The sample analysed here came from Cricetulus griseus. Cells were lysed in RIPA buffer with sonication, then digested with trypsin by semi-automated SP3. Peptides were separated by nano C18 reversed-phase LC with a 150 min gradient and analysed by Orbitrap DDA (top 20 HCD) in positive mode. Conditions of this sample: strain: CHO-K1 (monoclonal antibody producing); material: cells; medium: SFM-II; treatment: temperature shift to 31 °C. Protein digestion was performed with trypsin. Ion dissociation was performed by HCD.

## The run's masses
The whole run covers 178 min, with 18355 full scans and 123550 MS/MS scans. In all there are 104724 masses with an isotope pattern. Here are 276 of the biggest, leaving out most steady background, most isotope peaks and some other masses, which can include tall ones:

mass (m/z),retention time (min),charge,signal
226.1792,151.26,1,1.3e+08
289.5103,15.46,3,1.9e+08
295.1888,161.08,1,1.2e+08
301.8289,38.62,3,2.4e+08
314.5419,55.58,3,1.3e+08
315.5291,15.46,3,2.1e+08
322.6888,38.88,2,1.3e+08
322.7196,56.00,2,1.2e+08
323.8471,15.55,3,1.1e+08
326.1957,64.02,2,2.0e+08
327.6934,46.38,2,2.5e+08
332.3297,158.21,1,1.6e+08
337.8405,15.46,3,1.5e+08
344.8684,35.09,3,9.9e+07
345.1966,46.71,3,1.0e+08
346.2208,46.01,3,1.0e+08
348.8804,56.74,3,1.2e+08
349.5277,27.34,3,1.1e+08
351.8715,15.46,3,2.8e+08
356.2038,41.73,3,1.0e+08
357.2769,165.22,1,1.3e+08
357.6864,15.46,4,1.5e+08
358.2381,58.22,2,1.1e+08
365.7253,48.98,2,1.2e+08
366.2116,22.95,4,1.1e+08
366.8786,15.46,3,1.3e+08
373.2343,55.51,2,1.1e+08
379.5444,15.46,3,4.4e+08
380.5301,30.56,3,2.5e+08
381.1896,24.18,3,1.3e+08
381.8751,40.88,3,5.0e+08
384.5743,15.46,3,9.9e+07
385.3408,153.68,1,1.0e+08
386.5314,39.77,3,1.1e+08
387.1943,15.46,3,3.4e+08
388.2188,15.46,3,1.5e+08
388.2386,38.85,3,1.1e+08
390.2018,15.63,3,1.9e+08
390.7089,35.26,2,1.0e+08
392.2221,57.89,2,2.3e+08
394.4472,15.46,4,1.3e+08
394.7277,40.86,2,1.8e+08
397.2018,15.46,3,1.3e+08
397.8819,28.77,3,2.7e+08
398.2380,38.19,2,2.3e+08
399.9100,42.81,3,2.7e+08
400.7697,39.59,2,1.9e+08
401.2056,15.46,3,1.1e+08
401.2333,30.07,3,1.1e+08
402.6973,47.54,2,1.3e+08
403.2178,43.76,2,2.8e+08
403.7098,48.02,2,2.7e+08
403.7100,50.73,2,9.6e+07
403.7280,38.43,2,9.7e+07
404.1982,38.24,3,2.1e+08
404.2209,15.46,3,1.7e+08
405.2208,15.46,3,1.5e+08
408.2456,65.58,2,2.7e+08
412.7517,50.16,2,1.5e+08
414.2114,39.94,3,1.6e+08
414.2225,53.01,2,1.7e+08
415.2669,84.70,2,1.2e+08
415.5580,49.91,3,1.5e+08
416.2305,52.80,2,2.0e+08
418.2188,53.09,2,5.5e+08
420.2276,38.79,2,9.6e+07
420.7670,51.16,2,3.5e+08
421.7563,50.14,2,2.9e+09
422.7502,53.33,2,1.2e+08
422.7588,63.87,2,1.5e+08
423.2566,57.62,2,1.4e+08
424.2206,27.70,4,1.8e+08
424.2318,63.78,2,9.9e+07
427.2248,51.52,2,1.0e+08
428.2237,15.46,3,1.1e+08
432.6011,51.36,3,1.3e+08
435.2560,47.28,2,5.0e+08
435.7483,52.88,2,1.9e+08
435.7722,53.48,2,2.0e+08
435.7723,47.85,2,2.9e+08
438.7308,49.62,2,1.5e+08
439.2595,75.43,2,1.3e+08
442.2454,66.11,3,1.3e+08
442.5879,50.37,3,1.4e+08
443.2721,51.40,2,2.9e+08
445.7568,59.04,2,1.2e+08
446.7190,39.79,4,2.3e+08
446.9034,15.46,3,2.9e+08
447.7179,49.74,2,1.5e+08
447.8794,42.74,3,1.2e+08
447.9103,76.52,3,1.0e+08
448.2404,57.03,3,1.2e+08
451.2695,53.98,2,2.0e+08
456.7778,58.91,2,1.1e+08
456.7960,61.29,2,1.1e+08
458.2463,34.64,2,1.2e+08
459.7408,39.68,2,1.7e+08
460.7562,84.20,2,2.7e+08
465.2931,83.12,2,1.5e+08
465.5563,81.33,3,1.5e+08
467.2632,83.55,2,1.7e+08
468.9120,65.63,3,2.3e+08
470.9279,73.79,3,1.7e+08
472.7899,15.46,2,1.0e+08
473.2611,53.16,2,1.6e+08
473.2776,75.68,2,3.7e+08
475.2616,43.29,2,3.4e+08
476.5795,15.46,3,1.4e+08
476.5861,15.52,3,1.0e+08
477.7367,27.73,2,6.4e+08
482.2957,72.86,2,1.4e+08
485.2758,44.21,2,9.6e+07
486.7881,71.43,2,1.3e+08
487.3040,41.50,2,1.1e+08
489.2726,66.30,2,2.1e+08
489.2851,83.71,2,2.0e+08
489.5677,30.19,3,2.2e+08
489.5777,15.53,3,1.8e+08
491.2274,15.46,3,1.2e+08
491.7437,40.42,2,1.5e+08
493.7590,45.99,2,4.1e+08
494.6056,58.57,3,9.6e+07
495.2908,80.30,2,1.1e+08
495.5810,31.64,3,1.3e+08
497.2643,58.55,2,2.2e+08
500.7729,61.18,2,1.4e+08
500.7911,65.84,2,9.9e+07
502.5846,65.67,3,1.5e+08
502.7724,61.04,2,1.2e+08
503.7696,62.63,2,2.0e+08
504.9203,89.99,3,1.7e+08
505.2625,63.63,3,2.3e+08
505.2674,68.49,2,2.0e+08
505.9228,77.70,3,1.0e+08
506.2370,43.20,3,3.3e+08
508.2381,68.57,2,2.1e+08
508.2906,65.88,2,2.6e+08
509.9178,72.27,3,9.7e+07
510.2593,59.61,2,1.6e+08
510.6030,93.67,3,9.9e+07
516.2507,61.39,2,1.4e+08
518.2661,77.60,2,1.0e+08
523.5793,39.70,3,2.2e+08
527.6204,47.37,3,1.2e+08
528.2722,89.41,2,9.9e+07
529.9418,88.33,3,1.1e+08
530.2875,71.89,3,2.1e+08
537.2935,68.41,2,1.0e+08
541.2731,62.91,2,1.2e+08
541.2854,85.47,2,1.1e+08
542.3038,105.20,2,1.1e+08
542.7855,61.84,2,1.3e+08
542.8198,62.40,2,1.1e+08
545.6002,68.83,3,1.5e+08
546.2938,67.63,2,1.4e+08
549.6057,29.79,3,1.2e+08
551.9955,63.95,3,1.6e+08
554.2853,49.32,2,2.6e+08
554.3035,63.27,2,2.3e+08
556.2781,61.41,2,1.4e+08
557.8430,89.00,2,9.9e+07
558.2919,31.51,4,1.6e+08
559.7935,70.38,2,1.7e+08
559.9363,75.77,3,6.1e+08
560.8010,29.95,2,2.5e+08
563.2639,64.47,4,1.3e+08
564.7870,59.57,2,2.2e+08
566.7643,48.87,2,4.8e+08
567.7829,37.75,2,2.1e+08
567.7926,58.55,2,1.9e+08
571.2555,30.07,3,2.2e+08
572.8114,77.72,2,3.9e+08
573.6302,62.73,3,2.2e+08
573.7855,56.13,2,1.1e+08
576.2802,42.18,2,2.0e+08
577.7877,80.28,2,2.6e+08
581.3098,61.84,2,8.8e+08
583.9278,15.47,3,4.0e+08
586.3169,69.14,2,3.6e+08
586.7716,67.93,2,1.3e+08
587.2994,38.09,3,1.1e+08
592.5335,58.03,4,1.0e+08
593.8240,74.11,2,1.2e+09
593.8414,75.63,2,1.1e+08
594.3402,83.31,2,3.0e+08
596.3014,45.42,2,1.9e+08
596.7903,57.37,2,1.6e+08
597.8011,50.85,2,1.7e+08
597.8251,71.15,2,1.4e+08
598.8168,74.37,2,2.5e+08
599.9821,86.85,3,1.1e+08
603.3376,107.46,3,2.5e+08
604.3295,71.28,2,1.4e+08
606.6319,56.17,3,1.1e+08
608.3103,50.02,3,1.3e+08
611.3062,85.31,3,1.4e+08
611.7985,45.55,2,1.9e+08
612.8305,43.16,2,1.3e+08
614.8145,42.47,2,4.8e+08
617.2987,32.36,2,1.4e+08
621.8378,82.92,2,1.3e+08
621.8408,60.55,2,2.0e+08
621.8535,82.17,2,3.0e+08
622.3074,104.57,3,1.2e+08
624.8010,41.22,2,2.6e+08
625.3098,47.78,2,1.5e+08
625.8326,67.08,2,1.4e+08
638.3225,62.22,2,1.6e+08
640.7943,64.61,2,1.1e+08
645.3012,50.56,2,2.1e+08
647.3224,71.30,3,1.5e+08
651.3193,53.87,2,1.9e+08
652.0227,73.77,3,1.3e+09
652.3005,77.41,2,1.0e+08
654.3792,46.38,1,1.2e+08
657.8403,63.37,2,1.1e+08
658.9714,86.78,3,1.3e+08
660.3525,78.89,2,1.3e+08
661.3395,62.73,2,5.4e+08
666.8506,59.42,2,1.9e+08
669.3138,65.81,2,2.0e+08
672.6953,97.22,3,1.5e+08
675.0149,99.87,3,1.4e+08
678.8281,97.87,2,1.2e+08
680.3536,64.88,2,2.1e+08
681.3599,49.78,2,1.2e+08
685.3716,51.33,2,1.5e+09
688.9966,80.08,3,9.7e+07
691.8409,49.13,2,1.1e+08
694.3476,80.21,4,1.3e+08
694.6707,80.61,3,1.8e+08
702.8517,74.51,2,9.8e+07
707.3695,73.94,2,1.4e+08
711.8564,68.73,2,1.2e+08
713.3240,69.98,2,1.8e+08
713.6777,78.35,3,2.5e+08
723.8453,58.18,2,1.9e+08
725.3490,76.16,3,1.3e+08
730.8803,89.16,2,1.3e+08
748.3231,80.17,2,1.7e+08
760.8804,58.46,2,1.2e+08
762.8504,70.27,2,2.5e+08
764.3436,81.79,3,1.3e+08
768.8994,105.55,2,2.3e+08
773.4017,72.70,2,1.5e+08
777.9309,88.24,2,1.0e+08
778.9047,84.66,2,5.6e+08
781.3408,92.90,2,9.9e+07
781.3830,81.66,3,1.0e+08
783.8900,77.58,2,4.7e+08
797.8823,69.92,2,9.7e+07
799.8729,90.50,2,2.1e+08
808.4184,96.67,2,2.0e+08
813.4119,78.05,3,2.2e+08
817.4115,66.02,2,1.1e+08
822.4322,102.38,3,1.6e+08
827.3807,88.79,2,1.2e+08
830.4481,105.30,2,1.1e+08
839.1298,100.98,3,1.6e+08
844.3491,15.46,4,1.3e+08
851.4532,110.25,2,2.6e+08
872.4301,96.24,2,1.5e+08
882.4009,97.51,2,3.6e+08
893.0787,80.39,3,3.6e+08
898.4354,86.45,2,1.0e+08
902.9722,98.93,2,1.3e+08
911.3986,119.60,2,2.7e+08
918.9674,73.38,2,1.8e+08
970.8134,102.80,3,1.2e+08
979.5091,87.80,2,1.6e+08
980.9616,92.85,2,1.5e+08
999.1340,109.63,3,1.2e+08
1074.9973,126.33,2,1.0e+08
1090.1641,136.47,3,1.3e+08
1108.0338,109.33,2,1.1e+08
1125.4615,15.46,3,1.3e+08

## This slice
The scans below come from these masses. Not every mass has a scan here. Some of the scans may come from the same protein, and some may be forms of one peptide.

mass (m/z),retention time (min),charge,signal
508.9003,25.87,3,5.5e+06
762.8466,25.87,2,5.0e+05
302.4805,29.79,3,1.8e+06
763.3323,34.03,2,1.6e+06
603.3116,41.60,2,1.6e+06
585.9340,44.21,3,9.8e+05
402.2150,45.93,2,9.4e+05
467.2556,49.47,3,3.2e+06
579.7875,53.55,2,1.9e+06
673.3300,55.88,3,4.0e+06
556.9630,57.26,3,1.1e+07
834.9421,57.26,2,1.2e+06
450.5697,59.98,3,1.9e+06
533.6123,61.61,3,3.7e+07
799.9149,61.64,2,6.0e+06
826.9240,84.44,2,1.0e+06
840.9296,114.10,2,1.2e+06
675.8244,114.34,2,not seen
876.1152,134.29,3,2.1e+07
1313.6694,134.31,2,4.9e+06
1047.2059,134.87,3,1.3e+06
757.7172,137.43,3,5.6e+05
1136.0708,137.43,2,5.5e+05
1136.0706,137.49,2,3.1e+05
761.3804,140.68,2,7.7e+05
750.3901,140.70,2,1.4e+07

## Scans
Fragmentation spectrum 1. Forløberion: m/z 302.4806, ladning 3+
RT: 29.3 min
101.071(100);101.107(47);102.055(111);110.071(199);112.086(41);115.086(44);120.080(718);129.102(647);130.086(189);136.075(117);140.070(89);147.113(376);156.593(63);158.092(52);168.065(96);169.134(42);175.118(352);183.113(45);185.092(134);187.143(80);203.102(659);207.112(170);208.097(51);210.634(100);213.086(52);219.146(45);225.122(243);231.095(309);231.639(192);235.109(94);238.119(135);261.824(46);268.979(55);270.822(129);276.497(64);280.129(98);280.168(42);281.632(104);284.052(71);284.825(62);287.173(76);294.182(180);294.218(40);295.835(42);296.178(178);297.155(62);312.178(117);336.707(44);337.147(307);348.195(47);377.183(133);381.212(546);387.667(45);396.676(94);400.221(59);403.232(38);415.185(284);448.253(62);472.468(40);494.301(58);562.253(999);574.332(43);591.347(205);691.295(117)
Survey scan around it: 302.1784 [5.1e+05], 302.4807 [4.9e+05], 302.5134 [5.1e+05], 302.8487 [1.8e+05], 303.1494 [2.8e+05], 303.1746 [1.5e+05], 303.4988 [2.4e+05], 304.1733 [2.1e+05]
Annotated peaks: [(175.118, "y1"), (312.178, "y2"), (156.593, "y2(2+)"), (415.185, "y3"), (208.097, "y3(2+)"), (562.253, "y4"), (281.632, "y4(2+)"), (691.295, "y5"), (396.676, "y6(2+)"), (158.092, "y1-NH3"), (337.147, "y5-H2O(2+)"), (387.667, "y6-H2O(2+)"), (187.143, "a2"), (102.055, "immonium E"), (110.071, "immonium H"), (112.086, "immonium R-NH3"), (120.080, "immonium F")]
Rank 1: ITEFCHR
How sure: 99%
Source protein: Protein disulfide-isomerase (P4HB, Q8R4U2)

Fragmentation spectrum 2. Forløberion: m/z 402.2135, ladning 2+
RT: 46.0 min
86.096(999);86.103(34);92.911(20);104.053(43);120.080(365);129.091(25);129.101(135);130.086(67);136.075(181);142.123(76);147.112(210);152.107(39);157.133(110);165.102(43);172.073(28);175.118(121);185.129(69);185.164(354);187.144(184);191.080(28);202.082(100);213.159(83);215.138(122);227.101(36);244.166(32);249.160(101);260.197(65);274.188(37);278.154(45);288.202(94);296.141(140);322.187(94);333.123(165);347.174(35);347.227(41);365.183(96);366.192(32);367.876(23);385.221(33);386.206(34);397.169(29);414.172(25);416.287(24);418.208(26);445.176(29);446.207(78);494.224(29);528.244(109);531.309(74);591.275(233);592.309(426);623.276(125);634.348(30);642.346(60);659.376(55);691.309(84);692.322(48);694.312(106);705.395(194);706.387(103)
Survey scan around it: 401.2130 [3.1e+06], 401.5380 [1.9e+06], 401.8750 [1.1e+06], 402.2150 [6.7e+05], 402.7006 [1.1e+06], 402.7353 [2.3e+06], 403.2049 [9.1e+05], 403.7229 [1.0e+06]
Annotated peaks: -
Rank 1: no reliable match

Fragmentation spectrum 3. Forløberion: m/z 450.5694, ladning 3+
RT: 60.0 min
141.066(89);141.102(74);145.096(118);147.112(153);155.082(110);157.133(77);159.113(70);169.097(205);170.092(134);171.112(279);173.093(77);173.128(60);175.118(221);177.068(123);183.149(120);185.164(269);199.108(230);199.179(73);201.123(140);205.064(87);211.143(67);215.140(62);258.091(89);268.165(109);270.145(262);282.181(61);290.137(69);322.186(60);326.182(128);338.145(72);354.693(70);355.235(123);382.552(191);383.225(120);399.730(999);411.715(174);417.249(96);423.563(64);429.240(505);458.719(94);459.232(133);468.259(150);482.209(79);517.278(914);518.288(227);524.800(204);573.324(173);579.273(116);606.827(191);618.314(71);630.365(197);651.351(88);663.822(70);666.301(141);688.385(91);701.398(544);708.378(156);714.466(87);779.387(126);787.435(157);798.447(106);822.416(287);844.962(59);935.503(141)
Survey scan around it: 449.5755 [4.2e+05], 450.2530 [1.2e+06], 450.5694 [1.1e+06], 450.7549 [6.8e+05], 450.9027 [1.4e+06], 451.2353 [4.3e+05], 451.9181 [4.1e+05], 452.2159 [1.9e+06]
Annotated peaks: [(175.118, "y1"), (417.249, "y3"), (651.351, "y5"), (326.182, "y5(2+)"), (708.378, "y6"), (354.693, "y6(2+)"), (822.416, "y7"), (411.715, "y7(2+)"), (935.503, "y8"), (468.259, "y8(2+)"), (524.800, "y9(2+)"), (573.324, "y10(2+)"), (382.552, "y10(3+)"), (205.064, "b2"), (141.066, "b2-CH4SO"), (458.719, "b9-NH3(2+)"), (177.068, "a2"), (429.240, "precursor-CH4SO(3+)"), (268.165, "int(GPL)")]
Rank 1: M[+15.9949]GPLINGPHLER
How sure: 99%
Source protein: 4-trimethylaminobutyraldehyde dehydrogenase (Aldh9a1, A0A8C2N043)

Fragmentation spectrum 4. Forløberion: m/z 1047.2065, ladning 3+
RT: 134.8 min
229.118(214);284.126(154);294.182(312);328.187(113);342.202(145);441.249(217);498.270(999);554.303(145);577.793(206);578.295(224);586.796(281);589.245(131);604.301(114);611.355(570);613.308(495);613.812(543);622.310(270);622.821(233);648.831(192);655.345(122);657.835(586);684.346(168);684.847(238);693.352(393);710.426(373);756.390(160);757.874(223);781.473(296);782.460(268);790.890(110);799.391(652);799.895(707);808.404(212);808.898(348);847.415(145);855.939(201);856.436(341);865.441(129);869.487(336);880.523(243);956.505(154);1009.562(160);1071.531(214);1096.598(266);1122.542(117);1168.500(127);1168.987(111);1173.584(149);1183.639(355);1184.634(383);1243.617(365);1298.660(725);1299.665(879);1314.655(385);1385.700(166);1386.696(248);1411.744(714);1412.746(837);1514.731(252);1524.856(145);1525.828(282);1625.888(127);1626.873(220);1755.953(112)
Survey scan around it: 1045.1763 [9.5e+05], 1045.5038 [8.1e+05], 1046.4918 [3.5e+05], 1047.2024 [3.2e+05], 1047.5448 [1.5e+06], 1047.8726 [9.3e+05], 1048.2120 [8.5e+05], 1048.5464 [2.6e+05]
Annotated peaks: [(294.182, "y2"), (441.249, "y3"), (498.270, "y4"), (611.355, "y5"), (710.426, "y6"), (781.473, "y7"), (880.523, "y8"), (1009.562, "y9"), (1096.598, "y10"), (1183.639, "y11"), (1298.660, "y12"), (1411.744, "y13"), (1524.856, "y14"), (1625.888, "y15"), (554.303, "b6"), (655.345, "b7"), (756.390, "b8"), (869.487, "b9"), (956.505, "b10"), (1071.531, "b11"), (586.796, "b12(2+)"), (1243.617, "b13"), (622.310, "b13(2+)"), (1314.655, "b14"), (657.835, "b14(2+)"), (1385.700, "b15"), (693.352, "b15(2+)"), (1514.731, "b16"), (757.874, "b16(2+)"), (808.404, "b17(2+)"), (577.793, "b12-H2O(2+)"), (578.295, "b12-NH3(2+)"), (613.308, "b13-H2O(2+)"), (613.812, "b13-NH3(2+)"), (648.831, "b14-H2O(2+)"), (684.346, "b15-H2O(2+)"), (684.847, "b15-NH3(2+)"), (799.391, "b17-H2O(2+)"), (799.895, "b17-NH3(2+)"), (855.939, "b18-H2O(2+)"), (856.436, "b18-NH3(2+)"), (229.118, "int(ID)"), (342.202, "int(LID)"), (1184.634, "y11 M+1"), (1299.665, "y12 M+1"), (1386.696, "b15 M+1"), (1412.746, "y13 M+1")]
Rank 1: RTGPAATTLSDTAAAETLIDSSEVAVIGFFK
How sure: 99%
Source protein: Protein disulfide-isomerase (P4HB, Q8R4U2)

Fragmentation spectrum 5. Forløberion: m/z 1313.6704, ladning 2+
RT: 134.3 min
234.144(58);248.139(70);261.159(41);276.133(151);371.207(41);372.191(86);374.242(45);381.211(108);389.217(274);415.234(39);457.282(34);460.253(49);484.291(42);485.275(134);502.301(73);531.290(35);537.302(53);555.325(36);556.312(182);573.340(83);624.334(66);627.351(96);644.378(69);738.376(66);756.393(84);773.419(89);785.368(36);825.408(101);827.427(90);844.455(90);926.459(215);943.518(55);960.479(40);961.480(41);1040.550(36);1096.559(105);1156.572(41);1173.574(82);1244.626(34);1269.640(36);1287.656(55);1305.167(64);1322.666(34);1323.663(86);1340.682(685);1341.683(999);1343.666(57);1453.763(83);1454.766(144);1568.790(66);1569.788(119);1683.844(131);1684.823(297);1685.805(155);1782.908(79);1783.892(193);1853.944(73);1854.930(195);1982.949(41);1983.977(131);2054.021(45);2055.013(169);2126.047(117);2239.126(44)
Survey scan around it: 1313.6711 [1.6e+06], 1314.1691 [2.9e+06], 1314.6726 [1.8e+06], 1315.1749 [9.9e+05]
Annotated peaks: [(234.144, "y2"), (381.211, "y3"), (537.302, "y5"), (624.334, "y6"), (738.376, "y7"), (825.408, "y8"), (926.459, "y9"), (1096.559, "y11"), (1340.682, "y13"), (1453.763, "y14"), (1568.790, "y15"), (1982.949, "y19"), (276.133, "b2"), (389.217, "b3"), (502.301, "b4"), (573.340, "b5"), (644.378, "b6"), (773.419, "b7"), (844.455, "b8"), (943.518, "b9"), (1173.574, "b11"), (1322.666, "y13-H2O"), (1323.663, "y13-NH3"), (371.207, "b3-H2O"), (372.191, "b3-NH3"), (484.291, "b4-H2O"), (485.275, "b4-NH3"), (555.325, "b5-H2O"), (556.312, "b5-NH3"), (627.351, "b6-NH3"), (756.393, "b7-NH3"), (827.427, "b8-NH3"), (1269.640, "b12-NH3"), (1569.788, "b15-H2O"), (248.139, "a2"), (1305.167, "precursor-NH3(2+)"), (261.159, "int(FL)"), (374.242, "int(FLL)"), (415.234, "int(IPFG)"), (1341.683, "y13 M+1"), (1454.766, "y14 M+1")]
Rank 1: QFLLAAEAVDDIPFGITSNSGVFSK
How sure: 99%
Source protein: Protein disulfide-isomerase (P4HB, Q8R4U2)

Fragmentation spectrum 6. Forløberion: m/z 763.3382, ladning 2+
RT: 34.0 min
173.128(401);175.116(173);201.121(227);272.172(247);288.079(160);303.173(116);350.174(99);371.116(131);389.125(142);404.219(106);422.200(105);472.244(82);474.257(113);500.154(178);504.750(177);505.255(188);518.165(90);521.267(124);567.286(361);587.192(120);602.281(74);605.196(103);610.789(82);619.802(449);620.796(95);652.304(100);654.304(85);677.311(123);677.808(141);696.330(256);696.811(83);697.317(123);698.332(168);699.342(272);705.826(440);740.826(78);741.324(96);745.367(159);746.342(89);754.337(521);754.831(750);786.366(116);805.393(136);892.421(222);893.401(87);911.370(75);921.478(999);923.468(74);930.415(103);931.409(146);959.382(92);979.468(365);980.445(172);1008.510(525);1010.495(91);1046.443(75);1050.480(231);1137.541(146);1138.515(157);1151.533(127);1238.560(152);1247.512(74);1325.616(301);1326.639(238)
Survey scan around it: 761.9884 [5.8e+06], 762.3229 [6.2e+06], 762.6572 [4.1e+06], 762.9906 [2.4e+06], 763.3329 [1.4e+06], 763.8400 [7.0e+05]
Annotated peaks: [(175.116, "y1"), (303.173, "y3"), (404.219, "y4"), (567.286, "y5"), (696.330, "y6"), (921.478, "y8"), (1008.510, "y9"), (504.750, "y9(2+)"), (1137.541, "y10"), (619.802, "y11(2+)"), (677.311, "y12(2+)"), (705.826, "y13(2+)"), (288.079, "b3"), (389.125, "b4"), (518.165, "b5"), (605.196, "b6"), (959.382, "b9"), (610.789, "y11-H2O(2+)"), (696.811, "y13-H2O(2+)"), (371.116, "b4-H2O"), (500.154, "b5-H2O"), (587.192, "b6-H2O"), (754.337, "precursor-H2O(2+)"), (505.255, "y9(2+) M+1"), (677.808, "y12(2+) M+1"), (697.317, "y13-H2O(2+) M+1")]
Rank 1: N[+0.9840]GDTESPKEYTAGR
How sure: 99%
Source protein: a variant or close relative of Protein disulfide-isomerase (P4HB, Q8R4U2)

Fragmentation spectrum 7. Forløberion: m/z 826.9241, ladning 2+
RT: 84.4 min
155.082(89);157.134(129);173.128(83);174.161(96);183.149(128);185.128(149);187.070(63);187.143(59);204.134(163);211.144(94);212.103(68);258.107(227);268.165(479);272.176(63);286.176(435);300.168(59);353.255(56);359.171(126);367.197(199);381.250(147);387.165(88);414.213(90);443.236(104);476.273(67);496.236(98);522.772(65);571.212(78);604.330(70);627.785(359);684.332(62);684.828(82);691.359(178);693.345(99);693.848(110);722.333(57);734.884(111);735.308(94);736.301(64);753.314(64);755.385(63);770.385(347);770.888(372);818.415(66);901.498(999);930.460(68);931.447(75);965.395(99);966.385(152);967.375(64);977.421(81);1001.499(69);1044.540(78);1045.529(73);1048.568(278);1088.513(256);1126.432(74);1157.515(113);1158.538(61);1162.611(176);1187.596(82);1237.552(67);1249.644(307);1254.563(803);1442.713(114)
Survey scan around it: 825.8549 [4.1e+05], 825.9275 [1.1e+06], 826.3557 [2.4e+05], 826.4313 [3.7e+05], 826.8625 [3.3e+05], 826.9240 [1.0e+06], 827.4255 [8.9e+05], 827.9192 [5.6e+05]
Annotated peaks: [(204.134, "y2"), (367.197, "y3"), (496.236, "y4"), (930.460, "y8"), (1001.499, "y9"), (1088.513, "y10"), (1187.596, "y11"), (693.345, "y13(2+)"), (1442.713, "y14"), (770.385, "y15(2+)"), (211.144, "b2"), (268.165, "b3"), (1044.540, "b11"), (684.828, "y13-NH3(2+)"), (183.149, "a2"), (818.415, "precursor-NH3(2+)"), (693.848, "y13(2+) M+1"), (770.888, "y15(2+) M+1")]
Rank 1: LPGPTVSASYALEYGK
How sure: 99%
Source protein: Adenine phosphoribosyltransferase (APRT, P47952)
Probable co-eluting peptide: EGAFSNFPISQETVK [z=2] - b2 187.070, b3 258.107, y4 476.273, y5 604.330, y6 691.359, b7 753.314, y8 901.498, y9 1048.568, y10 1162.611, y11 1249.644

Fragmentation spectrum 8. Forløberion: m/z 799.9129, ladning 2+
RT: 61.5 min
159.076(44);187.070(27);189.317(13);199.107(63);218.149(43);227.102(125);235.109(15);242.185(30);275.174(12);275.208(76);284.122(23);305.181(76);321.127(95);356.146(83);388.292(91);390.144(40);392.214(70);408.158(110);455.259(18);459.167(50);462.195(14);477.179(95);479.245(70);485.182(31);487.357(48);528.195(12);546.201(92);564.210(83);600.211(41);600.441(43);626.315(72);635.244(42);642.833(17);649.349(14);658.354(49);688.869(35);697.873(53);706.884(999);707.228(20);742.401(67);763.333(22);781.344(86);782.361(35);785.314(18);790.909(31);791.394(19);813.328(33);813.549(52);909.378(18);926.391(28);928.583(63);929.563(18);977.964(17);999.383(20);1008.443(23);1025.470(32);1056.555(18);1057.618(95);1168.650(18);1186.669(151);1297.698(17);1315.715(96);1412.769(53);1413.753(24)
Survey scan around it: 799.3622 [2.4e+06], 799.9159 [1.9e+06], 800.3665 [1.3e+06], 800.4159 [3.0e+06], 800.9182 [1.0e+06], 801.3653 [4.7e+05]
Annotated peaks: [(275.208, "y2"), (388.292, "y3"), (487.357, "y4"), (600.441, "y5"), (813.549, "y7"), (928.583, "y8"), (1057.618, "y9"), (1186.669, "y10"), (1315.715, "y11"), (658.354, "y11(2+)"), (1412.769, "y12"), (706.884, "y12(2+)"), (742.401, "y13(2+)"), (187.070, "b2"), (284.122, "b3"), (999.383, "b9"), (1168.650, "y10-H2O"), (1297.698, "y11-H2O"), (649.349, "y11-H2O(2+)"), (697.873, "y12-H2O(2+)"), (159.076, "a2"), (790.909, "precursor-H2O(2+)"), (791.394, "precursor-NH3(2+)"), (199.107, "int(PE-CO)"), (227.102, "int(PE)"), (242.185, "int(LK)"), (356.146, "int(PEE)"), (485.182, "int(PEEE)"), (600.211, "int(PEEED)")]
Rank 1: DAPEEEDNVLVLKK
How sure: 99%
Source protein: Protein disulfide-isomerase (P4HB, Q8R4U2)

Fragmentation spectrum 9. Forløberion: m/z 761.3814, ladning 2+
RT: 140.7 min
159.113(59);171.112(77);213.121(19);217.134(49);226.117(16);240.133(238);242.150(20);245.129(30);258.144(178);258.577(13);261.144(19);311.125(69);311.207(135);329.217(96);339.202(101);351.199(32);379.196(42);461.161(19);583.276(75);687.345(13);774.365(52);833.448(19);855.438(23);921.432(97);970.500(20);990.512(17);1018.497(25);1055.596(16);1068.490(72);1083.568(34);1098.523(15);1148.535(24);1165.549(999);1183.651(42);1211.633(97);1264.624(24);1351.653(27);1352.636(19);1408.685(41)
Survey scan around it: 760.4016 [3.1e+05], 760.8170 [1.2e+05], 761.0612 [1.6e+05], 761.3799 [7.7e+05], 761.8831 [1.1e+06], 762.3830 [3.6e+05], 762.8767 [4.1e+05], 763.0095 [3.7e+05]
Annotated peaks: -
Rank 1: no confident match

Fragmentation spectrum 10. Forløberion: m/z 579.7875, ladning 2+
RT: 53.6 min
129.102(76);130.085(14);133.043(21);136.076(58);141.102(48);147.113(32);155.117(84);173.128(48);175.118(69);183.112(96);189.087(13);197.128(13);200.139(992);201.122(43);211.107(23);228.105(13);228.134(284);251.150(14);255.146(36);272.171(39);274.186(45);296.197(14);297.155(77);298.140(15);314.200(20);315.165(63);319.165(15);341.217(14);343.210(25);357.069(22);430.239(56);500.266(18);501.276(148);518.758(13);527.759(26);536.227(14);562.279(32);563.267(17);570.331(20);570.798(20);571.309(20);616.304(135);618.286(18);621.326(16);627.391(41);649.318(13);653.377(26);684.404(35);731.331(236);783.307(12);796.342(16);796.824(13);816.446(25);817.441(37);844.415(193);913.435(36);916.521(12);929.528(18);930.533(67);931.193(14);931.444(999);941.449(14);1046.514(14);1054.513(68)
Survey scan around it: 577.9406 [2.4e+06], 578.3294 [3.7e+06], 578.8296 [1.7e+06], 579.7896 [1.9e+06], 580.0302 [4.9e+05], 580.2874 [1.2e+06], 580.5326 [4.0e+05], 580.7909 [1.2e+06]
Annotated peaks: [(175.118, "y1"), (272.171, "y2"), (343.210, "y3"), (430.239, "y4"), (501.276, "y5"), (616.304, "y6"), (731.331, "y7"), (844.415, "y8"), (931.444, "y9"), (228.134, "b2"), (315.165, "b3"), (255.146, "y2-NH3"), (913.435, "y9-H2O"), (211.107, "b2-NH3"), (297.155, "b3-H2O"), (298.140, "b3-NH3"), (200.139, "a2"), (173.128, "int(IS-CO)"), (183.112, "int(IS-H2O)"), (201.122, "int(IS)")]
Rank 1: NISLDDASAPR
How sure: 99%
Source protein: Cold shock domain-containing protein E1 (Csde1, A0A8C2MFU6)

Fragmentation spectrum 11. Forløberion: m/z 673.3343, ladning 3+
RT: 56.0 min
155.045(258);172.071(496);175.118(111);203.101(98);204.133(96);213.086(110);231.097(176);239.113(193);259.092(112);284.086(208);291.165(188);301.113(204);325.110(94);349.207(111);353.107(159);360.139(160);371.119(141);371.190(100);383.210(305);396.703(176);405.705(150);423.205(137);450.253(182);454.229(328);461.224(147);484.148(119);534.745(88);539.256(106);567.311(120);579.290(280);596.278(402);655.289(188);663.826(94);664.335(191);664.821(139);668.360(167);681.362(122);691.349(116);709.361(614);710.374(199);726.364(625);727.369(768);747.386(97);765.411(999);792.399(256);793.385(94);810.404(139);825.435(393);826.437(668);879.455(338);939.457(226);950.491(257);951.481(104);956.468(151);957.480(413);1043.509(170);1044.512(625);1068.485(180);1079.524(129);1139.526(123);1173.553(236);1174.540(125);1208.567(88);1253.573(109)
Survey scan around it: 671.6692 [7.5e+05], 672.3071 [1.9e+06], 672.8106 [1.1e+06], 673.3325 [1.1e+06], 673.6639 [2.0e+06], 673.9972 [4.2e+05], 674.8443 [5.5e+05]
Annotated peaks: [(204.133, "y2"), (291.165, "y3"), (454.229, "y4"), (567.311, "y5"), (668.360, "y6"), (765.411, "y7"), (383.210, "y7(2+)"), (879.455, "y8"), (950.491, "y9"), (1079.524, "y10"), (1208.567, "y11"), (239.113, "b2"), (539.256, "b5"), (596.278, "b6"), (709.361, "b7"), (810.404, "b8"), (405.705, "b8(2+)"), (939.457, "b9"), (1068.485, "b10"), (534.745, "b10(2+)"), (1139.526, "b11"), (1253.573, "b12"), (691.349, "b7-H2O"), (792.399, "b8-H2O"), (793.385, "b8-NH3"), (396.703, "b8-H2O(2+)"), (461.224, "b9-H2O(2+)"), (681.362, "a7"), (203.101, "int(TE-CO)"), (213.086, "int(TE-H2O)"), (231.097, "int(TE)"), (259.092, "int(EE)"), (360.139, "int(TEE)")]
Rank 1: THSVNGITEEANPTIYSGK
How sure: 90%
Source protein: Cold shock domain-containing protein E1 (Csde1, A0A8C2MFU6)
Probable co-eluting peptide: GNESMVFETTTK [z=2] - b2 172.071, b3 301.113, y3 349.207, y4 450.253, y6 726.364, y7 825.435, y8 956.468, y9 1043.509

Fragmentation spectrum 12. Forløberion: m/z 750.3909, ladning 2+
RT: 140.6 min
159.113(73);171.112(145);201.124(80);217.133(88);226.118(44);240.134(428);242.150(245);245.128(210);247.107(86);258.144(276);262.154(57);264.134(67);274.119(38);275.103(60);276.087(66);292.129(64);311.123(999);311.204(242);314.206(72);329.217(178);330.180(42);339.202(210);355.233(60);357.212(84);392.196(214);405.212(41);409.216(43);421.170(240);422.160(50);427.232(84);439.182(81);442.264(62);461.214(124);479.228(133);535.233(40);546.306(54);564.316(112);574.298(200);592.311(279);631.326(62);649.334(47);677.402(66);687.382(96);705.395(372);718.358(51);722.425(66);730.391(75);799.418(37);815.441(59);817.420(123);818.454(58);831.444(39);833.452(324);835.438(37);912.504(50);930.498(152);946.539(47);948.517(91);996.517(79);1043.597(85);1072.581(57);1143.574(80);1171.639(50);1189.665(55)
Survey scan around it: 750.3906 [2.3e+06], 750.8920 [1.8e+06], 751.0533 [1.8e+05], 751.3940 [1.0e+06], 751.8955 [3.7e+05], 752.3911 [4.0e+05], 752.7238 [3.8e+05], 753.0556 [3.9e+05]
Annotated peaks: [(311.123, "y2"), (439.182, "y3"), (1143.574, "y9"), (171.112, "b2"), (258.144, "b3"), (357.212, "b4"), (835.438, "b8"), (948.517, "b9"), (1189.665, "b11"), (421.170, "y3-H2O"), (240.134, "b3-H2O"), (339.202, "b4-H2O"), (730.391, "b7-H2O"), (817.420, "b8-H2O"), (1043.597, "b10-H2O"), (1171.639, "b11-H2O"), (329.217, "a4"), (201.124, "int(SL)"), (217.133, "int(PF-CO)"), (242.150, "int(LQ)"), (245.128, "int(PF)"), (264.134, "int(QY-CO)"), (292.129, "int(QY)"), (314.206, "int(SLL)"), (355.233, "int(LLQ)"), (392.196, "int(PFF)"), (405.212, "int(LQY)"), (442.264, "int(SLLQ)"), (479.228, "int(PFFS)"), (592.311, "int(PFFSL)"), (705.395, "int(PFFSLL)")]
Rank 1: LGSVPFFSLLQYE
How sure: 99%
Source protein: Adenine phosphoribosyltransferase (APRT, P47952)

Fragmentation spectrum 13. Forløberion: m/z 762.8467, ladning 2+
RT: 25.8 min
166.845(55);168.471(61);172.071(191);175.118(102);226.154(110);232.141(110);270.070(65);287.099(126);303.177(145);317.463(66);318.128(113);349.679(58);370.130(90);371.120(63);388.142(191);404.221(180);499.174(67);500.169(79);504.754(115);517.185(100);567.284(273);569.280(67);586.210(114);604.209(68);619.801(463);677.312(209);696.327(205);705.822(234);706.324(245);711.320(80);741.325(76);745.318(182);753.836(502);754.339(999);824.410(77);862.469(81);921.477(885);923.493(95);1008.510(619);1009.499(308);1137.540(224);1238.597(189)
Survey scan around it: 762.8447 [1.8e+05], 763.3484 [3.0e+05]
Relative to scan 6, the neutral mass is about 0.98 Da lighter. The peaks in common include that scan's y6, y8, y9, y9(2+), y10, y11(2+), y12(2+) and y13(2+). Shifted by that mass: that scan's b3 to 287.099, b4 to 388.142, b5 to 517.185, b6 to 604.209.
Annotated peaks: [(175.118, "y1"), (232.141, "y2"), (303.177, "y3"), (404.221, "y4"), (567.284, "y5"), (696.327, "y6"), (824.410, "y7"), (921.477, "y8"), (1008.510, "y9"), (504.754, "y9(2+)"), (1137.540, "y10"), (569.280, "y10(2+)"), (1238.597, "y11"), (619.801, "y11(2+)"), (677.312, "y12(2+)"), (705.822, "y13(2+)"), (172.071, "b2"), (287.099, "b3"), (388.142, "b4"), (517.185, "b5"), (604.209, "b6"), (270.070, "b3-NH3"), (370.130, "b4-H2O"), (371.120, "b4-NH3"), (499.174, "b5-H2O"), (500.169, "b5-NH3"), (586.210, "b6-H2O"), (753.836, "precursor-H2O(2+)"), (754.339, "precursor-NH3(2+)"), (226.154, "int(PK)"), (318.128, "int(TES)"), (706.324, "y13(2+) M+1")]
Rank 1: NGDTESPKEYTAGR
How sure: 99%
Source protein: a variant or close relative of Protein disulfide-isomerase (P4HB, Q8R4U2)

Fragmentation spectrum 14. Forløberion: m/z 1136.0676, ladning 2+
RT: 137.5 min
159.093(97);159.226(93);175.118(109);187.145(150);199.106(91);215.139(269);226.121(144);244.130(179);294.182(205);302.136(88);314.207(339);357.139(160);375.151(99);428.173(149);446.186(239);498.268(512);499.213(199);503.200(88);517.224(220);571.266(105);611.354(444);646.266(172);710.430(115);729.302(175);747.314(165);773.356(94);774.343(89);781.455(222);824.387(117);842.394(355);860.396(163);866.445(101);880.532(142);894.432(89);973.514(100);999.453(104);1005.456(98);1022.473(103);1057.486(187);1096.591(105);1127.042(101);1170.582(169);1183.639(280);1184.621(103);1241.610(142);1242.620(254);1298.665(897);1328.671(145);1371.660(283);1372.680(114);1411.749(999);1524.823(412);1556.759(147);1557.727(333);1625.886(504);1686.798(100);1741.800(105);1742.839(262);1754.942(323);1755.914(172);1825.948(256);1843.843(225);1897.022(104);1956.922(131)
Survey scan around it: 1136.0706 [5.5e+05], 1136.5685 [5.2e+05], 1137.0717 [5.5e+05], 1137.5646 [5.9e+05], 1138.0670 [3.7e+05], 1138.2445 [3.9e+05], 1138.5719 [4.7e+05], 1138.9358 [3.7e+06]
Relative to scan 4, the neutral mass is about 868.48 Da lighter. Recurring here: that scan's y7, y8, y10, y11, y12, y13, y14 and y15. Shifted by that mass: scan 4's b14 to 446.186 (b5 here), b15 to 517.224 (b6 here), b16 to 646.266 (b7 here).
Annotated peaks: [(294.182, "y2"), (498.268, "y4"), (611.354, "y5"), (710.430, "y6"), (781.455, "y7"), (880.532, "y8"), (1096.591, "y10"), (1183.639, "y11"), (1298.665, "y12"), (1411.749, "y13"), (1524.823, "y14"), (1625.886, "y15"), (1754.942, "y16"), (1825.948, "y17"), (1897.022, "y18"), (375.151, "b4"), (446.186, "b5"), (517.224, "b6"), (646.266, "b7"), (747.314, "b8"), (860.396, "b9"), (357.139, "b4-H2O"), (428.173, "b5-H2O"), (499.213, "b6-H2O"), (729.302, "b8-H2O"), (842.394, "b9-H2O"), (187.145, "int(TL-CO)"), (215.139, "int(TL)"), (226.121, "int(TAA-H2O)"), (244.130, "int(TAA)"), (302.136, "int(AET)")]
Rank 1: SDTAAAETLIDSSEVAVIGFFK
How sure: 99%
Source protein: Protein disulfide-isomerase (P4HB, Q8R4U2)

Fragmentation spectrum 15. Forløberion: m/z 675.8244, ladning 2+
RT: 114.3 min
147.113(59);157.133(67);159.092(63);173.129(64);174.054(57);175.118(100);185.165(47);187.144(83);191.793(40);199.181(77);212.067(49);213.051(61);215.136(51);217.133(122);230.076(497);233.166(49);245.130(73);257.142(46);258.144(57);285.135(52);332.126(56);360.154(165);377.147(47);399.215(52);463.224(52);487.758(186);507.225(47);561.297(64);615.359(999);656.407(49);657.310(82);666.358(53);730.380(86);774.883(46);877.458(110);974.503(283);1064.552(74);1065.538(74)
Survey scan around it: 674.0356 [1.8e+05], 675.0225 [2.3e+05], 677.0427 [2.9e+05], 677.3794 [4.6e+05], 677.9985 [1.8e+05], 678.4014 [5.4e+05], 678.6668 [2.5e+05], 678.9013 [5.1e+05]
Annotated peaks: [(175.118, "y1"), (615.359, "y5"), (730.380, "y6"), (877.458, "y7"), (974.503, "y8"), (487.758, "y8(2+)"), (561.297, "y9(2+)"), (230.076, "b2"), (377.147, "b3"), (212.067, "b2-H2O"), (213.051, "b2-NH3"), (217.133, "int(FP-CO)"), (245.130, "int(FP)"), (360.154, "int(PFD)"), (507.225, "int(FPFD)")]
Rank 1: DNFPFDPPFVR
How sure: 99%
Source protein: SH2 domain-containing adapter protein E (I79_008027, G3HBZ1)

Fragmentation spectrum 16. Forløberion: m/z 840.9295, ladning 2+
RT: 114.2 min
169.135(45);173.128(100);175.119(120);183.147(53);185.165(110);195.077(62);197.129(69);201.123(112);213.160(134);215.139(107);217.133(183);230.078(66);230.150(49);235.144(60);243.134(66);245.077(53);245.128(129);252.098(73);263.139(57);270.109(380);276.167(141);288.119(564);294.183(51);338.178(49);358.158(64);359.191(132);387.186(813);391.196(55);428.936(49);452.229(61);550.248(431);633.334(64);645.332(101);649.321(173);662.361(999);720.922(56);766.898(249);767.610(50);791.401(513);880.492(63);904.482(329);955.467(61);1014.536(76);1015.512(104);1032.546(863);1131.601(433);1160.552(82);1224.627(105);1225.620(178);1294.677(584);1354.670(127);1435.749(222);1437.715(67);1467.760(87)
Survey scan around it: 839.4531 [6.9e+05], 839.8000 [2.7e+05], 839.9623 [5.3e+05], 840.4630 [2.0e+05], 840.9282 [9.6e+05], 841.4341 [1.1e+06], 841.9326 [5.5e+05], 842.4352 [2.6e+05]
Annotated peaks: [(175.119, "y1"), (338.178, "y2"), (452.229, "y3"), (662.361, "y5"), (791.401, "y6"), (904.482, "y7"), (1032.546, "y8"), (1131.601, "y9"), (1294.677, "y10"), (288.119, "b3"), (387.186, "b4"), (550.248, "b5"), (649.321, "b6"), (645.332, "y5-NH3"), (1014.536, "y8-H2O"), (1015.512, "y8-NH3"), (270.109, "b3-H2O"), (359.191, "a4"), (215.139, "int(LE-CO)"), (235.144, "int(VY-CO)"), (243.134, "int(LE)"), (263.139, "int(VY)"), (391.196, "int(YVQ)")]
Rank 1: [+42.0106]-STGVYVQLEPLNYR
How sure: 99%
Source protein: 4-trimethylaminobutyraldehyde dehydrogenase (Aldh9a1, A0A8C2N043)

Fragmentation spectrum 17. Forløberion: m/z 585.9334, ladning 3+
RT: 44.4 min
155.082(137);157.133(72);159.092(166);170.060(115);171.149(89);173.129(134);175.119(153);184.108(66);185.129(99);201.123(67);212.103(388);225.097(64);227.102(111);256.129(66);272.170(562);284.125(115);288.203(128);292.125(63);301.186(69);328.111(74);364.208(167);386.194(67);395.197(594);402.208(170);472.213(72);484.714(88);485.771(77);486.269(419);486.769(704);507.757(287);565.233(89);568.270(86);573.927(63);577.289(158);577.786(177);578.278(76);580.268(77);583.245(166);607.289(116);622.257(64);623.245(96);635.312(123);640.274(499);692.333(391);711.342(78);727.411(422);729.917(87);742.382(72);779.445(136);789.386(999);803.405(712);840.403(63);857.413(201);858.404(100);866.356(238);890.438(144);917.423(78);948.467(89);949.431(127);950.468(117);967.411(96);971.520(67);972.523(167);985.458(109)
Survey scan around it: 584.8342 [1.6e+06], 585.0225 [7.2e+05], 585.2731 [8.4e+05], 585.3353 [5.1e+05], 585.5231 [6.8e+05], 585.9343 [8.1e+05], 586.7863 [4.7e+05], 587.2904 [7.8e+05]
Annotated peaks: [(175.119, "y1"), (272.170, "y2"), (635.312, "y5"), (692.333, "y6"), (789.386, "y7"), (395.197, "y7(2+)"), (890.438, "y8"), (225.097, "b2"), (583.245, "b5"), (292.125, "b5(2+)"), (640.274, "b6"), (866.356, "b8"), (967.411, "b9"), (402.208, "y3-NH3"), (386.194, "y7-H2O(2+)"), (578.278, "y11-H2O(2+)"), (565.233, "b5-H2O"), (622.257, "b6-H2O"), (623.245, "b6-NH3"), (155.082, "int(GP)"), (227.102, "int(PE)"), (256.129, "int(TPG)"), (284.125, "int(GPE)")]
Rank 1: HSETQGPETPGSEFPR
How sure: 99%
Source protein: Ubiquinone biosynthesis protein (Coq9, A0A8C2M0P7)

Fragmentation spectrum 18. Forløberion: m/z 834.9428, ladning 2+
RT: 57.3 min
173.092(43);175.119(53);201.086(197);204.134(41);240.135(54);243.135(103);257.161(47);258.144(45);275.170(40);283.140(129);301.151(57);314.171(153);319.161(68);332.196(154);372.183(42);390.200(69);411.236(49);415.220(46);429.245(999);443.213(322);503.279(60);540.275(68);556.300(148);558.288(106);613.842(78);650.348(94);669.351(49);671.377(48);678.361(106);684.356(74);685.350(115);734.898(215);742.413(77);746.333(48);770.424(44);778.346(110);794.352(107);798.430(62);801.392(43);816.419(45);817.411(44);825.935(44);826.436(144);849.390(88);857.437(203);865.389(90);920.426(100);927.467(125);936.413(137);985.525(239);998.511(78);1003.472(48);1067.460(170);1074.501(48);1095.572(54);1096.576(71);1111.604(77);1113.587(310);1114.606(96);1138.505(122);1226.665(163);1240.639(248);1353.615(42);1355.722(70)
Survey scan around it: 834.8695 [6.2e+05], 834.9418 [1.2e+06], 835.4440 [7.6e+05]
Annotated peaks: [(275.170, "y2"), (332.196, "y3"), (429.245, "y4"), (558.288, "y5"), (671.377, "y6"), (742.413, "y7"), (857.437, "y8"), (985.525, "y9"), (1113.587, "y10"), (1226.665, "y11"), (613.842, "y11(2+)"), (1355.722, "y12"), (678.361, "y12(2+)"), (734.898, "y13(2+)"), (201.086, "b2"), (314.171, "b3"), (443.213, "b4"), (556.300, "b5"), (684.356, "b6"), (927.467, "b8"), (998.511, "b9"), (1111.604, "b10"), (1240.639, "b11"), (669.351, "b12(2+)"), (257.161, "y2-H2O"), (258.144, "y2-NH3"), (411.236, "y4-H2O"), (540.275, "y5-H2O"), (1095.572, "y10-H2O"), (1096.576, "y10-NH3"), (173.092, "a2"), (415.220, "a4"), (825.935, "precursor-H2O(2+)"), (826.436, "precursor-NH3(2+)"), (243.135, "int(EL)"), (283.140, "int(PGQ)")]
Rank 1: AELEIQKDALEPGQK
How sure: 99%
Source protein: Adenine phosphoribosyltransferase (APRT, P47952)

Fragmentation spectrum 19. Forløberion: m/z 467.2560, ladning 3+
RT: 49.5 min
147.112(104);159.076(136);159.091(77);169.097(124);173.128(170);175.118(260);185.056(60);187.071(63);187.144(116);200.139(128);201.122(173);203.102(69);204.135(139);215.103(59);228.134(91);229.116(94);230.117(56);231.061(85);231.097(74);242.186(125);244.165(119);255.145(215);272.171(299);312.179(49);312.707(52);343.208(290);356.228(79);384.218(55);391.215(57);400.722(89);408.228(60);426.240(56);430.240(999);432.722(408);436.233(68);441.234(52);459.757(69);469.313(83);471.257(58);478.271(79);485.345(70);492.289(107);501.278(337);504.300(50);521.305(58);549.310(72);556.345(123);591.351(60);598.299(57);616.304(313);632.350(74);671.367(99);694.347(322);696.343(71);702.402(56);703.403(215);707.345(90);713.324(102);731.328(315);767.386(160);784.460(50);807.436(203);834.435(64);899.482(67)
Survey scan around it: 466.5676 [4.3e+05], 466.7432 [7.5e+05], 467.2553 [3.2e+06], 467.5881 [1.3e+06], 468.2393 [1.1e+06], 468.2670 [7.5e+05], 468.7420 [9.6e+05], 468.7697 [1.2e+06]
Against scan 10, the neutral mass is about 241.19 Da heavier. The peaks in common include that scan's y1, y2, y3, y4, y5, y6 and y7. Shifted by that mass: that scan's b2 to 469.313 (b4 here), b3 to 556.345 (b5 here).
Annotated peaks: [(175.118, "y1"), (272.171, "y2"), (343.208, "y3"), (430.240, "y4"), (501.278, "y5"), (616.304, "y6"), (731.328, "y7"), (242.186, "b2"), (356.228, "b3"), (469.313, "b4"), (556.345, "b5"), (784.460, "b7"), (899.482, "b8"), (255.145, "y2-NH3"), (598.299, "y6-H2O"), (713.324, "y7-H2O"), (384.218, "b7-NH3(2+)"), (159.076, "int(AS)"), (169.097, "int(AP)"), (173.128, "int(IS-CO)"), (187.071, "int(DA)"), (200.139, "int(NI-CO)"), (201.122, "int(IS)"), (228.134, "int(NI)"), (229.116, "int(LD)"), (231.061, "int(DD)")]
Rank 1: LKNISLDDASAPR
How sure: 99%
Source protein: Cold shock domain-containing protein E1 (Csde1, A0A8C2MFU6)

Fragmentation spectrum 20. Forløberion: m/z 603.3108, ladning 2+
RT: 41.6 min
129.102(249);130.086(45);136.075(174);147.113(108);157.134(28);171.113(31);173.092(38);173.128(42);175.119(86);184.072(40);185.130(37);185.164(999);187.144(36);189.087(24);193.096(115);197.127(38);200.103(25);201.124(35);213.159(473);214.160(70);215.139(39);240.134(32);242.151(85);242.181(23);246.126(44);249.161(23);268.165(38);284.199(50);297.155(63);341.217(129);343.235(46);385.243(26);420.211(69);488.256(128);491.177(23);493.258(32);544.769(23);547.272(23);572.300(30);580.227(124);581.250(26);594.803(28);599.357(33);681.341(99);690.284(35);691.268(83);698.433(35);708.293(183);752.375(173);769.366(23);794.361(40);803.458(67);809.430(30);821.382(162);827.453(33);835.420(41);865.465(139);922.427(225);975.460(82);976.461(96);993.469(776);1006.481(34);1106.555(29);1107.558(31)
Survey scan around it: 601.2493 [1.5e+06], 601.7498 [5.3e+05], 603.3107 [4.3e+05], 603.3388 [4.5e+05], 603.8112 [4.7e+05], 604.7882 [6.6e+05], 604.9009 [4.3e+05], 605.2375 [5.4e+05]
Annotated peaks: [(147.113, "y1"), (420.211, "y4"), (708.293, "y6"), (821.382, "y7"), (922.427, "y8"), (993.469, "y9"), (1106.555, "y10"), (213.159, "b2"), (284.199, "b3"), (385.243, "b4"), (129.102, "y1-H2O"), (130.086, "y1-NH3"), (690.284, "y6-H2O"), (691.268, "y6-NH3"), (975.460, "y9-H2O"), (544.769, "y10-H2O(2+)"), (185.164, "a2"), (594.803, "precursor-NH3(2+)"), (157.134, "int(IA-CO)"), (173.092, "int(AT)"), (185.130, "int(IA)"), (187.144, "int(TL-CO)"), (197.127, "int(TL-H2O)"), (215.139, "int(TL)"), (242.151, "int(LQ)"), (976.461, "y9-H2O M+1"), (1107.558, "y10 M+1")]
Rank 1: VIATLQC[+57.0215]SGEK
How sure: 99%
Source protein: 4-trimethylaminobutyraldehyde dehydrogenase (Aldh9a1, A0A8C2N043)
Probable co-eluting peptide: VIQIATSSSTAK [z=2] - b3 341.217, y5 493.258, y7 681.341, y8 752.375, y9 865.465

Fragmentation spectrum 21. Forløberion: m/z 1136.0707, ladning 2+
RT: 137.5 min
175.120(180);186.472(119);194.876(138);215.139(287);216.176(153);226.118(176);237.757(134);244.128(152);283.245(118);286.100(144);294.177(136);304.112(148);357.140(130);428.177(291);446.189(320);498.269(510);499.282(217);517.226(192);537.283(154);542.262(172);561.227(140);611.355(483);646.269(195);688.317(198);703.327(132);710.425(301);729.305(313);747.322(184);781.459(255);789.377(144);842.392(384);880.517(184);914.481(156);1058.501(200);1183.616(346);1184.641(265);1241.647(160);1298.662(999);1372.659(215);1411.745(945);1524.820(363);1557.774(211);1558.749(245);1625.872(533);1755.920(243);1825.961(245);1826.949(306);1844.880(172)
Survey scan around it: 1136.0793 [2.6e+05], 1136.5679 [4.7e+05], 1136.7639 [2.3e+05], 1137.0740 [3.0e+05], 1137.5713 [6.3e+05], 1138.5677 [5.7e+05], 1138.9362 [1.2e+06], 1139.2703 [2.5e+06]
The same precursor as scan 14 and at about the same time. Shared peaks include scan 14's y7, y8, y11, y12, y13, y14, y15 and y17.
Annotated peaks: [(294.177, "y2"), (498.269, "y4"), (611.355, "y5"), (710.425, "y6"), (781.459, "y7"), (880.517, "y8"), (1183.616, "y11"), (1298.662, "y12"), (1411.745, "y13"), (1524.820, "y14"), (1625.872, "y15"), (1825.961, "y17"), (304.112, "b3"), (446.189, "b5"), (517.226, "b6"), (646.269, "b7"), (747.322, "b8"), (286.100, "b3-H2O"), (357.140, "b4-H2O"), (428.177, "b5-H2O"), (729.305, "b8-H2O"), (842.392, "b9-H2O"), (215.139, "int(TL)"), (226.118, "int(TAA-H2O)"), (244.128, "int(TAA)"), (1826.949, "y17 M+1")]
Rank 1: SDTAAAETLIDSSEVAVIGFFK
How sure: 99%
Source protein: Protein disulfide-isomerase (P4HB, Q8R4U2)

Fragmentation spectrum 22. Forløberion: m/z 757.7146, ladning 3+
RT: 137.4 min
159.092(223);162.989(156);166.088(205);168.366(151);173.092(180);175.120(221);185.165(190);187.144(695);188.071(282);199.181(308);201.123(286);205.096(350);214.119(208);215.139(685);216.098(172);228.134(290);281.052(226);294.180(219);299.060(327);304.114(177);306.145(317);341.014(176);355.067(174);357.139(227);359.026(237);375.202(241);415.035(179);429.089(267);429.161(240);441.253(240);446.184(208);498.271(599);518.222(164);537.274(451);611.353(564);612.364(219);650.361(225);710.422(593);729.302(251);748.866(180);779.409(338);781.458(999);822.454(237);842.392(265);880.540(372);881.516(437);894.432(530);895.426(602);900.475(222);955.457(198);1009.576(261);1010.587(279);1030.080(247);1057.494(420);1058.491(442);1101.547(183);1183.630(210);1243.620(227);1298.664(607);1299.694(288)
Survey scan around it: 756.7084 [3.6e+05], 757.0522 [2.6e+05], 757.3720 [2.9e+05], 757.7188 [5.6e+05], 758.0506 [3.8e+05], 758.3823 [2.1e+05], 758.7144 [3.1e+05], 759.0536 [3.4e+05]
The same neutral mass as scan 14, in a different charge state and at about the same time. Recurring here: that scan's y2, y4, y5, y6, y7, y8, y11 and y12.
Annotated peaks: [(294.180, "y2"), (441.253, "y3"), (498.271, "y4"), (611.353, "y5"), (710.422, "y6"), (781.458, "y7"), (880.540, "y8"), (1009.576, "y9"), (1183.630, "y11"), (1298.664, "y12"), (304.114, "b3"), (446.184, "b5"), (357.139, "b4-H2O"), (729.302, "b8-H2O"), (842.392, "b9-H2O"), (955.457, "b10-H2O"), (214.119, "int(AAA)"), (1010.587, "y9 M+1")]
Rank 1: SDTAAAETLIDSSEVAVIGFFK
How sure: 99%
Source protein: Protein disulfide-isomerase (P4HB, Q8R4U2)

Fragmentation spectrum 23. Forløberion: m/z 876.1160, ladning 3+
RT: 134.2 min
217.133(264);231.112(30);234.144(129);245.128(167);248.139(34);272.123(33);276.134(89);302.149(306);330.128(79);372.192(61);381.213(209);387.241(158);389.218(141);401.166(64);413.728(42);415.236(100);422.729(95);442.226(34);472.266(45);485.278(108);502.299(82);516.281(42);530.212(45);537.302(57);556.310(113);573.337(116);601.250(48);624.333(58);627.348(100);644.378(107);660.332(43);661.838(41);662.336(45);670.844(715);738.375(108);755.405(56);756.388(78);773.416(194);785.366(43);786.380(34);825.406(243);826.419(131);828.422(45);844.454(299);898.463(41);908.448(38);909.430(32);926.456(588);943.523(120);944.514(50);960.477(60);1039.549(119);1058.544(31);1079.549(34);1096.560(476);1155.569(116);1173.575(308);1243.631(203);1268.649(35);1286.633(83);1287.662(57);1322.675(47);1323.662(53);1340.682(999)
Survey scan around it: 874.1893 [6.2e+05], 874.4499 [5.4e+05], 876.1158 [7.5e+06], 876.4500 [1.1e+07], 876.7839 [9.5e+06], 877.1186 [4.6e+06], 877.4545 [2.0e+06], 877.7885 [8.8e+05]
Same neutral mass as scan 5, in a different charge state and at about the same time. The peaks in common include scan 5's y3, y5, y6, y7, y8, y9, y11 and y13.
Annotated peaks: [(234.144, "y2"), (381.213, "y3"), (537.302, "y5"), (624.333, "y6"), (738.375, "y7"), (825.406, "y8"), (926.456, "y9"), (1039.549, "y10"), (1096.560, "y11"), (1243.631, "y12"), (1340.682, "y13"), (670.844, "y13(2+)"), (276.134, "b2"), (389.218, "b3"), (502.299, "b4"), (573.337, "b5"), (644.378, "b6"), (773.416, "b7"), (844.454, "b8"), (943.523, "b9"), (1058.544, "b10"), (1173.575, "b11"), (908.448, "y9-H2O"), (909.430, "y9-NH3"), (1322.675, "y13-H2O"), (1323.662, "y13-NH3"), (661.838, "y13-H2O(2+)"), (662.336, "y13-NH3(2+)"), (372.192, "b3-NH3"), (485.278, "b4-NH3"), (556.310, "b5-NH3"), (627.348, "b6-NH3"), (755.405, "b7-H2O"), (756.388, "b7-NH3"), (1155.569, "b11-H2O"), (1268.649, "b12-H2O"), (248.139, "a2"), (217.133, "int(PF-CO)"), (245.128, "int(PF)"), (272.123, "int(AAE)"), (302.149, "int(PFG)"), (330.128, "int(VDD)"), (401.166, "int(AVDD)"), (415.236, "int(IPFG)"), (516.281, "int(PFGIT)")]
Rank 1: QFLLAAEAVDDIPFGITSNSGVFSK
How sure: 99%
Source protein: Protein disulfide-isomerase (P4HB, Q8R4U2)

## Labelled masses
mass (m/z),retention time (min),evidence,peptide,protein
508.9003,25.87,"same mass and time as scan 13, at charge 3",NGDTESPKEYTAGR,a variant or close relative of P4HB
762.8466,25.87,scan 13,NGDTESPKEYTAGR,a variant or close relative of P4HB
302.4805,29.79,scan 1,ITEFCHR,P4HB
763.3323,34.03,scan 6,N[+0.9840]GDTESPKEYTAGR,a variant or close relative of P4HB
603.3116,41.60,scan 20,VIATLQC[+57.0215]SGEK,Aldh9a1
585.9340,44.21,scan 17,HSETQGPETPGSEFPR,Coq9
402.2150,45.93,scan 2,unlabelled,-
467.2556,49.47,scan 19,LKNISLDDASAPR,Csde1
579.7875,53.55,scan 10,NISLDDASAPR,Csde1
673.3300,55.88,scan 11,THSVNGITEEANPTIYSGK,Csde1
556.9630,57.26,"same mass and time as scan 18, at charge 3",AELEIQKDALEPGQK,APRT
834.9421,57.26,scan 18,AELEIQKDALEPGQK,APRT
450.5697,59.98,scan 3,M[+15.9949]GPLINGPHLER,Aldh9a1
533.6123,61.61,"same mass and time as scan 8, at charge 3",DAPEEEDNVLVLKK,P4HB
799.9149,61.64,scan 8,DAPEEEDNVLVLKK,P4HB
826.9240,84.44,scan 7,LPGPTVSASYALEYGK,APRT
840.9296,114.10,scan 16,[+42.0106]-STGVYVQLEPLNYR,Aldh9a1
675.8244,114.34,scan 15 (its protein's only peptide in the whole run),DNFPFDPPFVR,SH2 domain-containing adapter protein E (G3HBZ1) (rests on one peptide)
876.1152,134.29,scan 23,QFLLAAEAVDDIPFGITSNSGVFSK,P4HB
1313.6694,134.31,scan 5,QFLLAAEAVDDIPFGITSNSGVFSK,P4HB
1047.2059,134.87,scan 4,RTGPAATTLSDTAAAETLIDSSEVAVIGFFK,P4HB
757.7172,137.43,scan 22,SDTAAAETLIDSSEVAVIGFFK,P4HB
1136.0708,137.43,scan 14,SDTAAAETLIDSSEVAVIGFFK,P4HB
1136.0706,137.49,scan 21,SDTAAAETLIDSSEVAVIGFFK,P4HB
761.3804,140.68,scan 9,unlabelled,-
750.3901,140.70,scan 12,LGSVPFFSLLQYE,APRT

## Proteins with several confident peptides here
- Scans 1, 4, 5, 6, 8, 13, 14, 21, 22 and 23: 6 peptides of Protein disulfide-isomerase (P4HB, Q8R4U2) or of its close relatives.
- Scans 3, 16 and 20: 3 peptides of 4-trimethylaminobutyraldehyde dehydrogenase (Aldh9a1, A0A8C2N043). These scans cover residues 26-39, 63-73 and 351-362 of its 521 residues.
- Scans 7, 12 and 18: 3 peptides of Adenine phosphoribosyltransferase (APRT, P47952). These scans cover residues 92-122 and 168-180 of its 180 residues.
- Scans 10, 11 and 19: 3 peptides of Cold shock domain-containing protein E1 (Csde1, A0A8C2MFU6). These scans cover residues 582-600 and 757-769 of its 798 residues.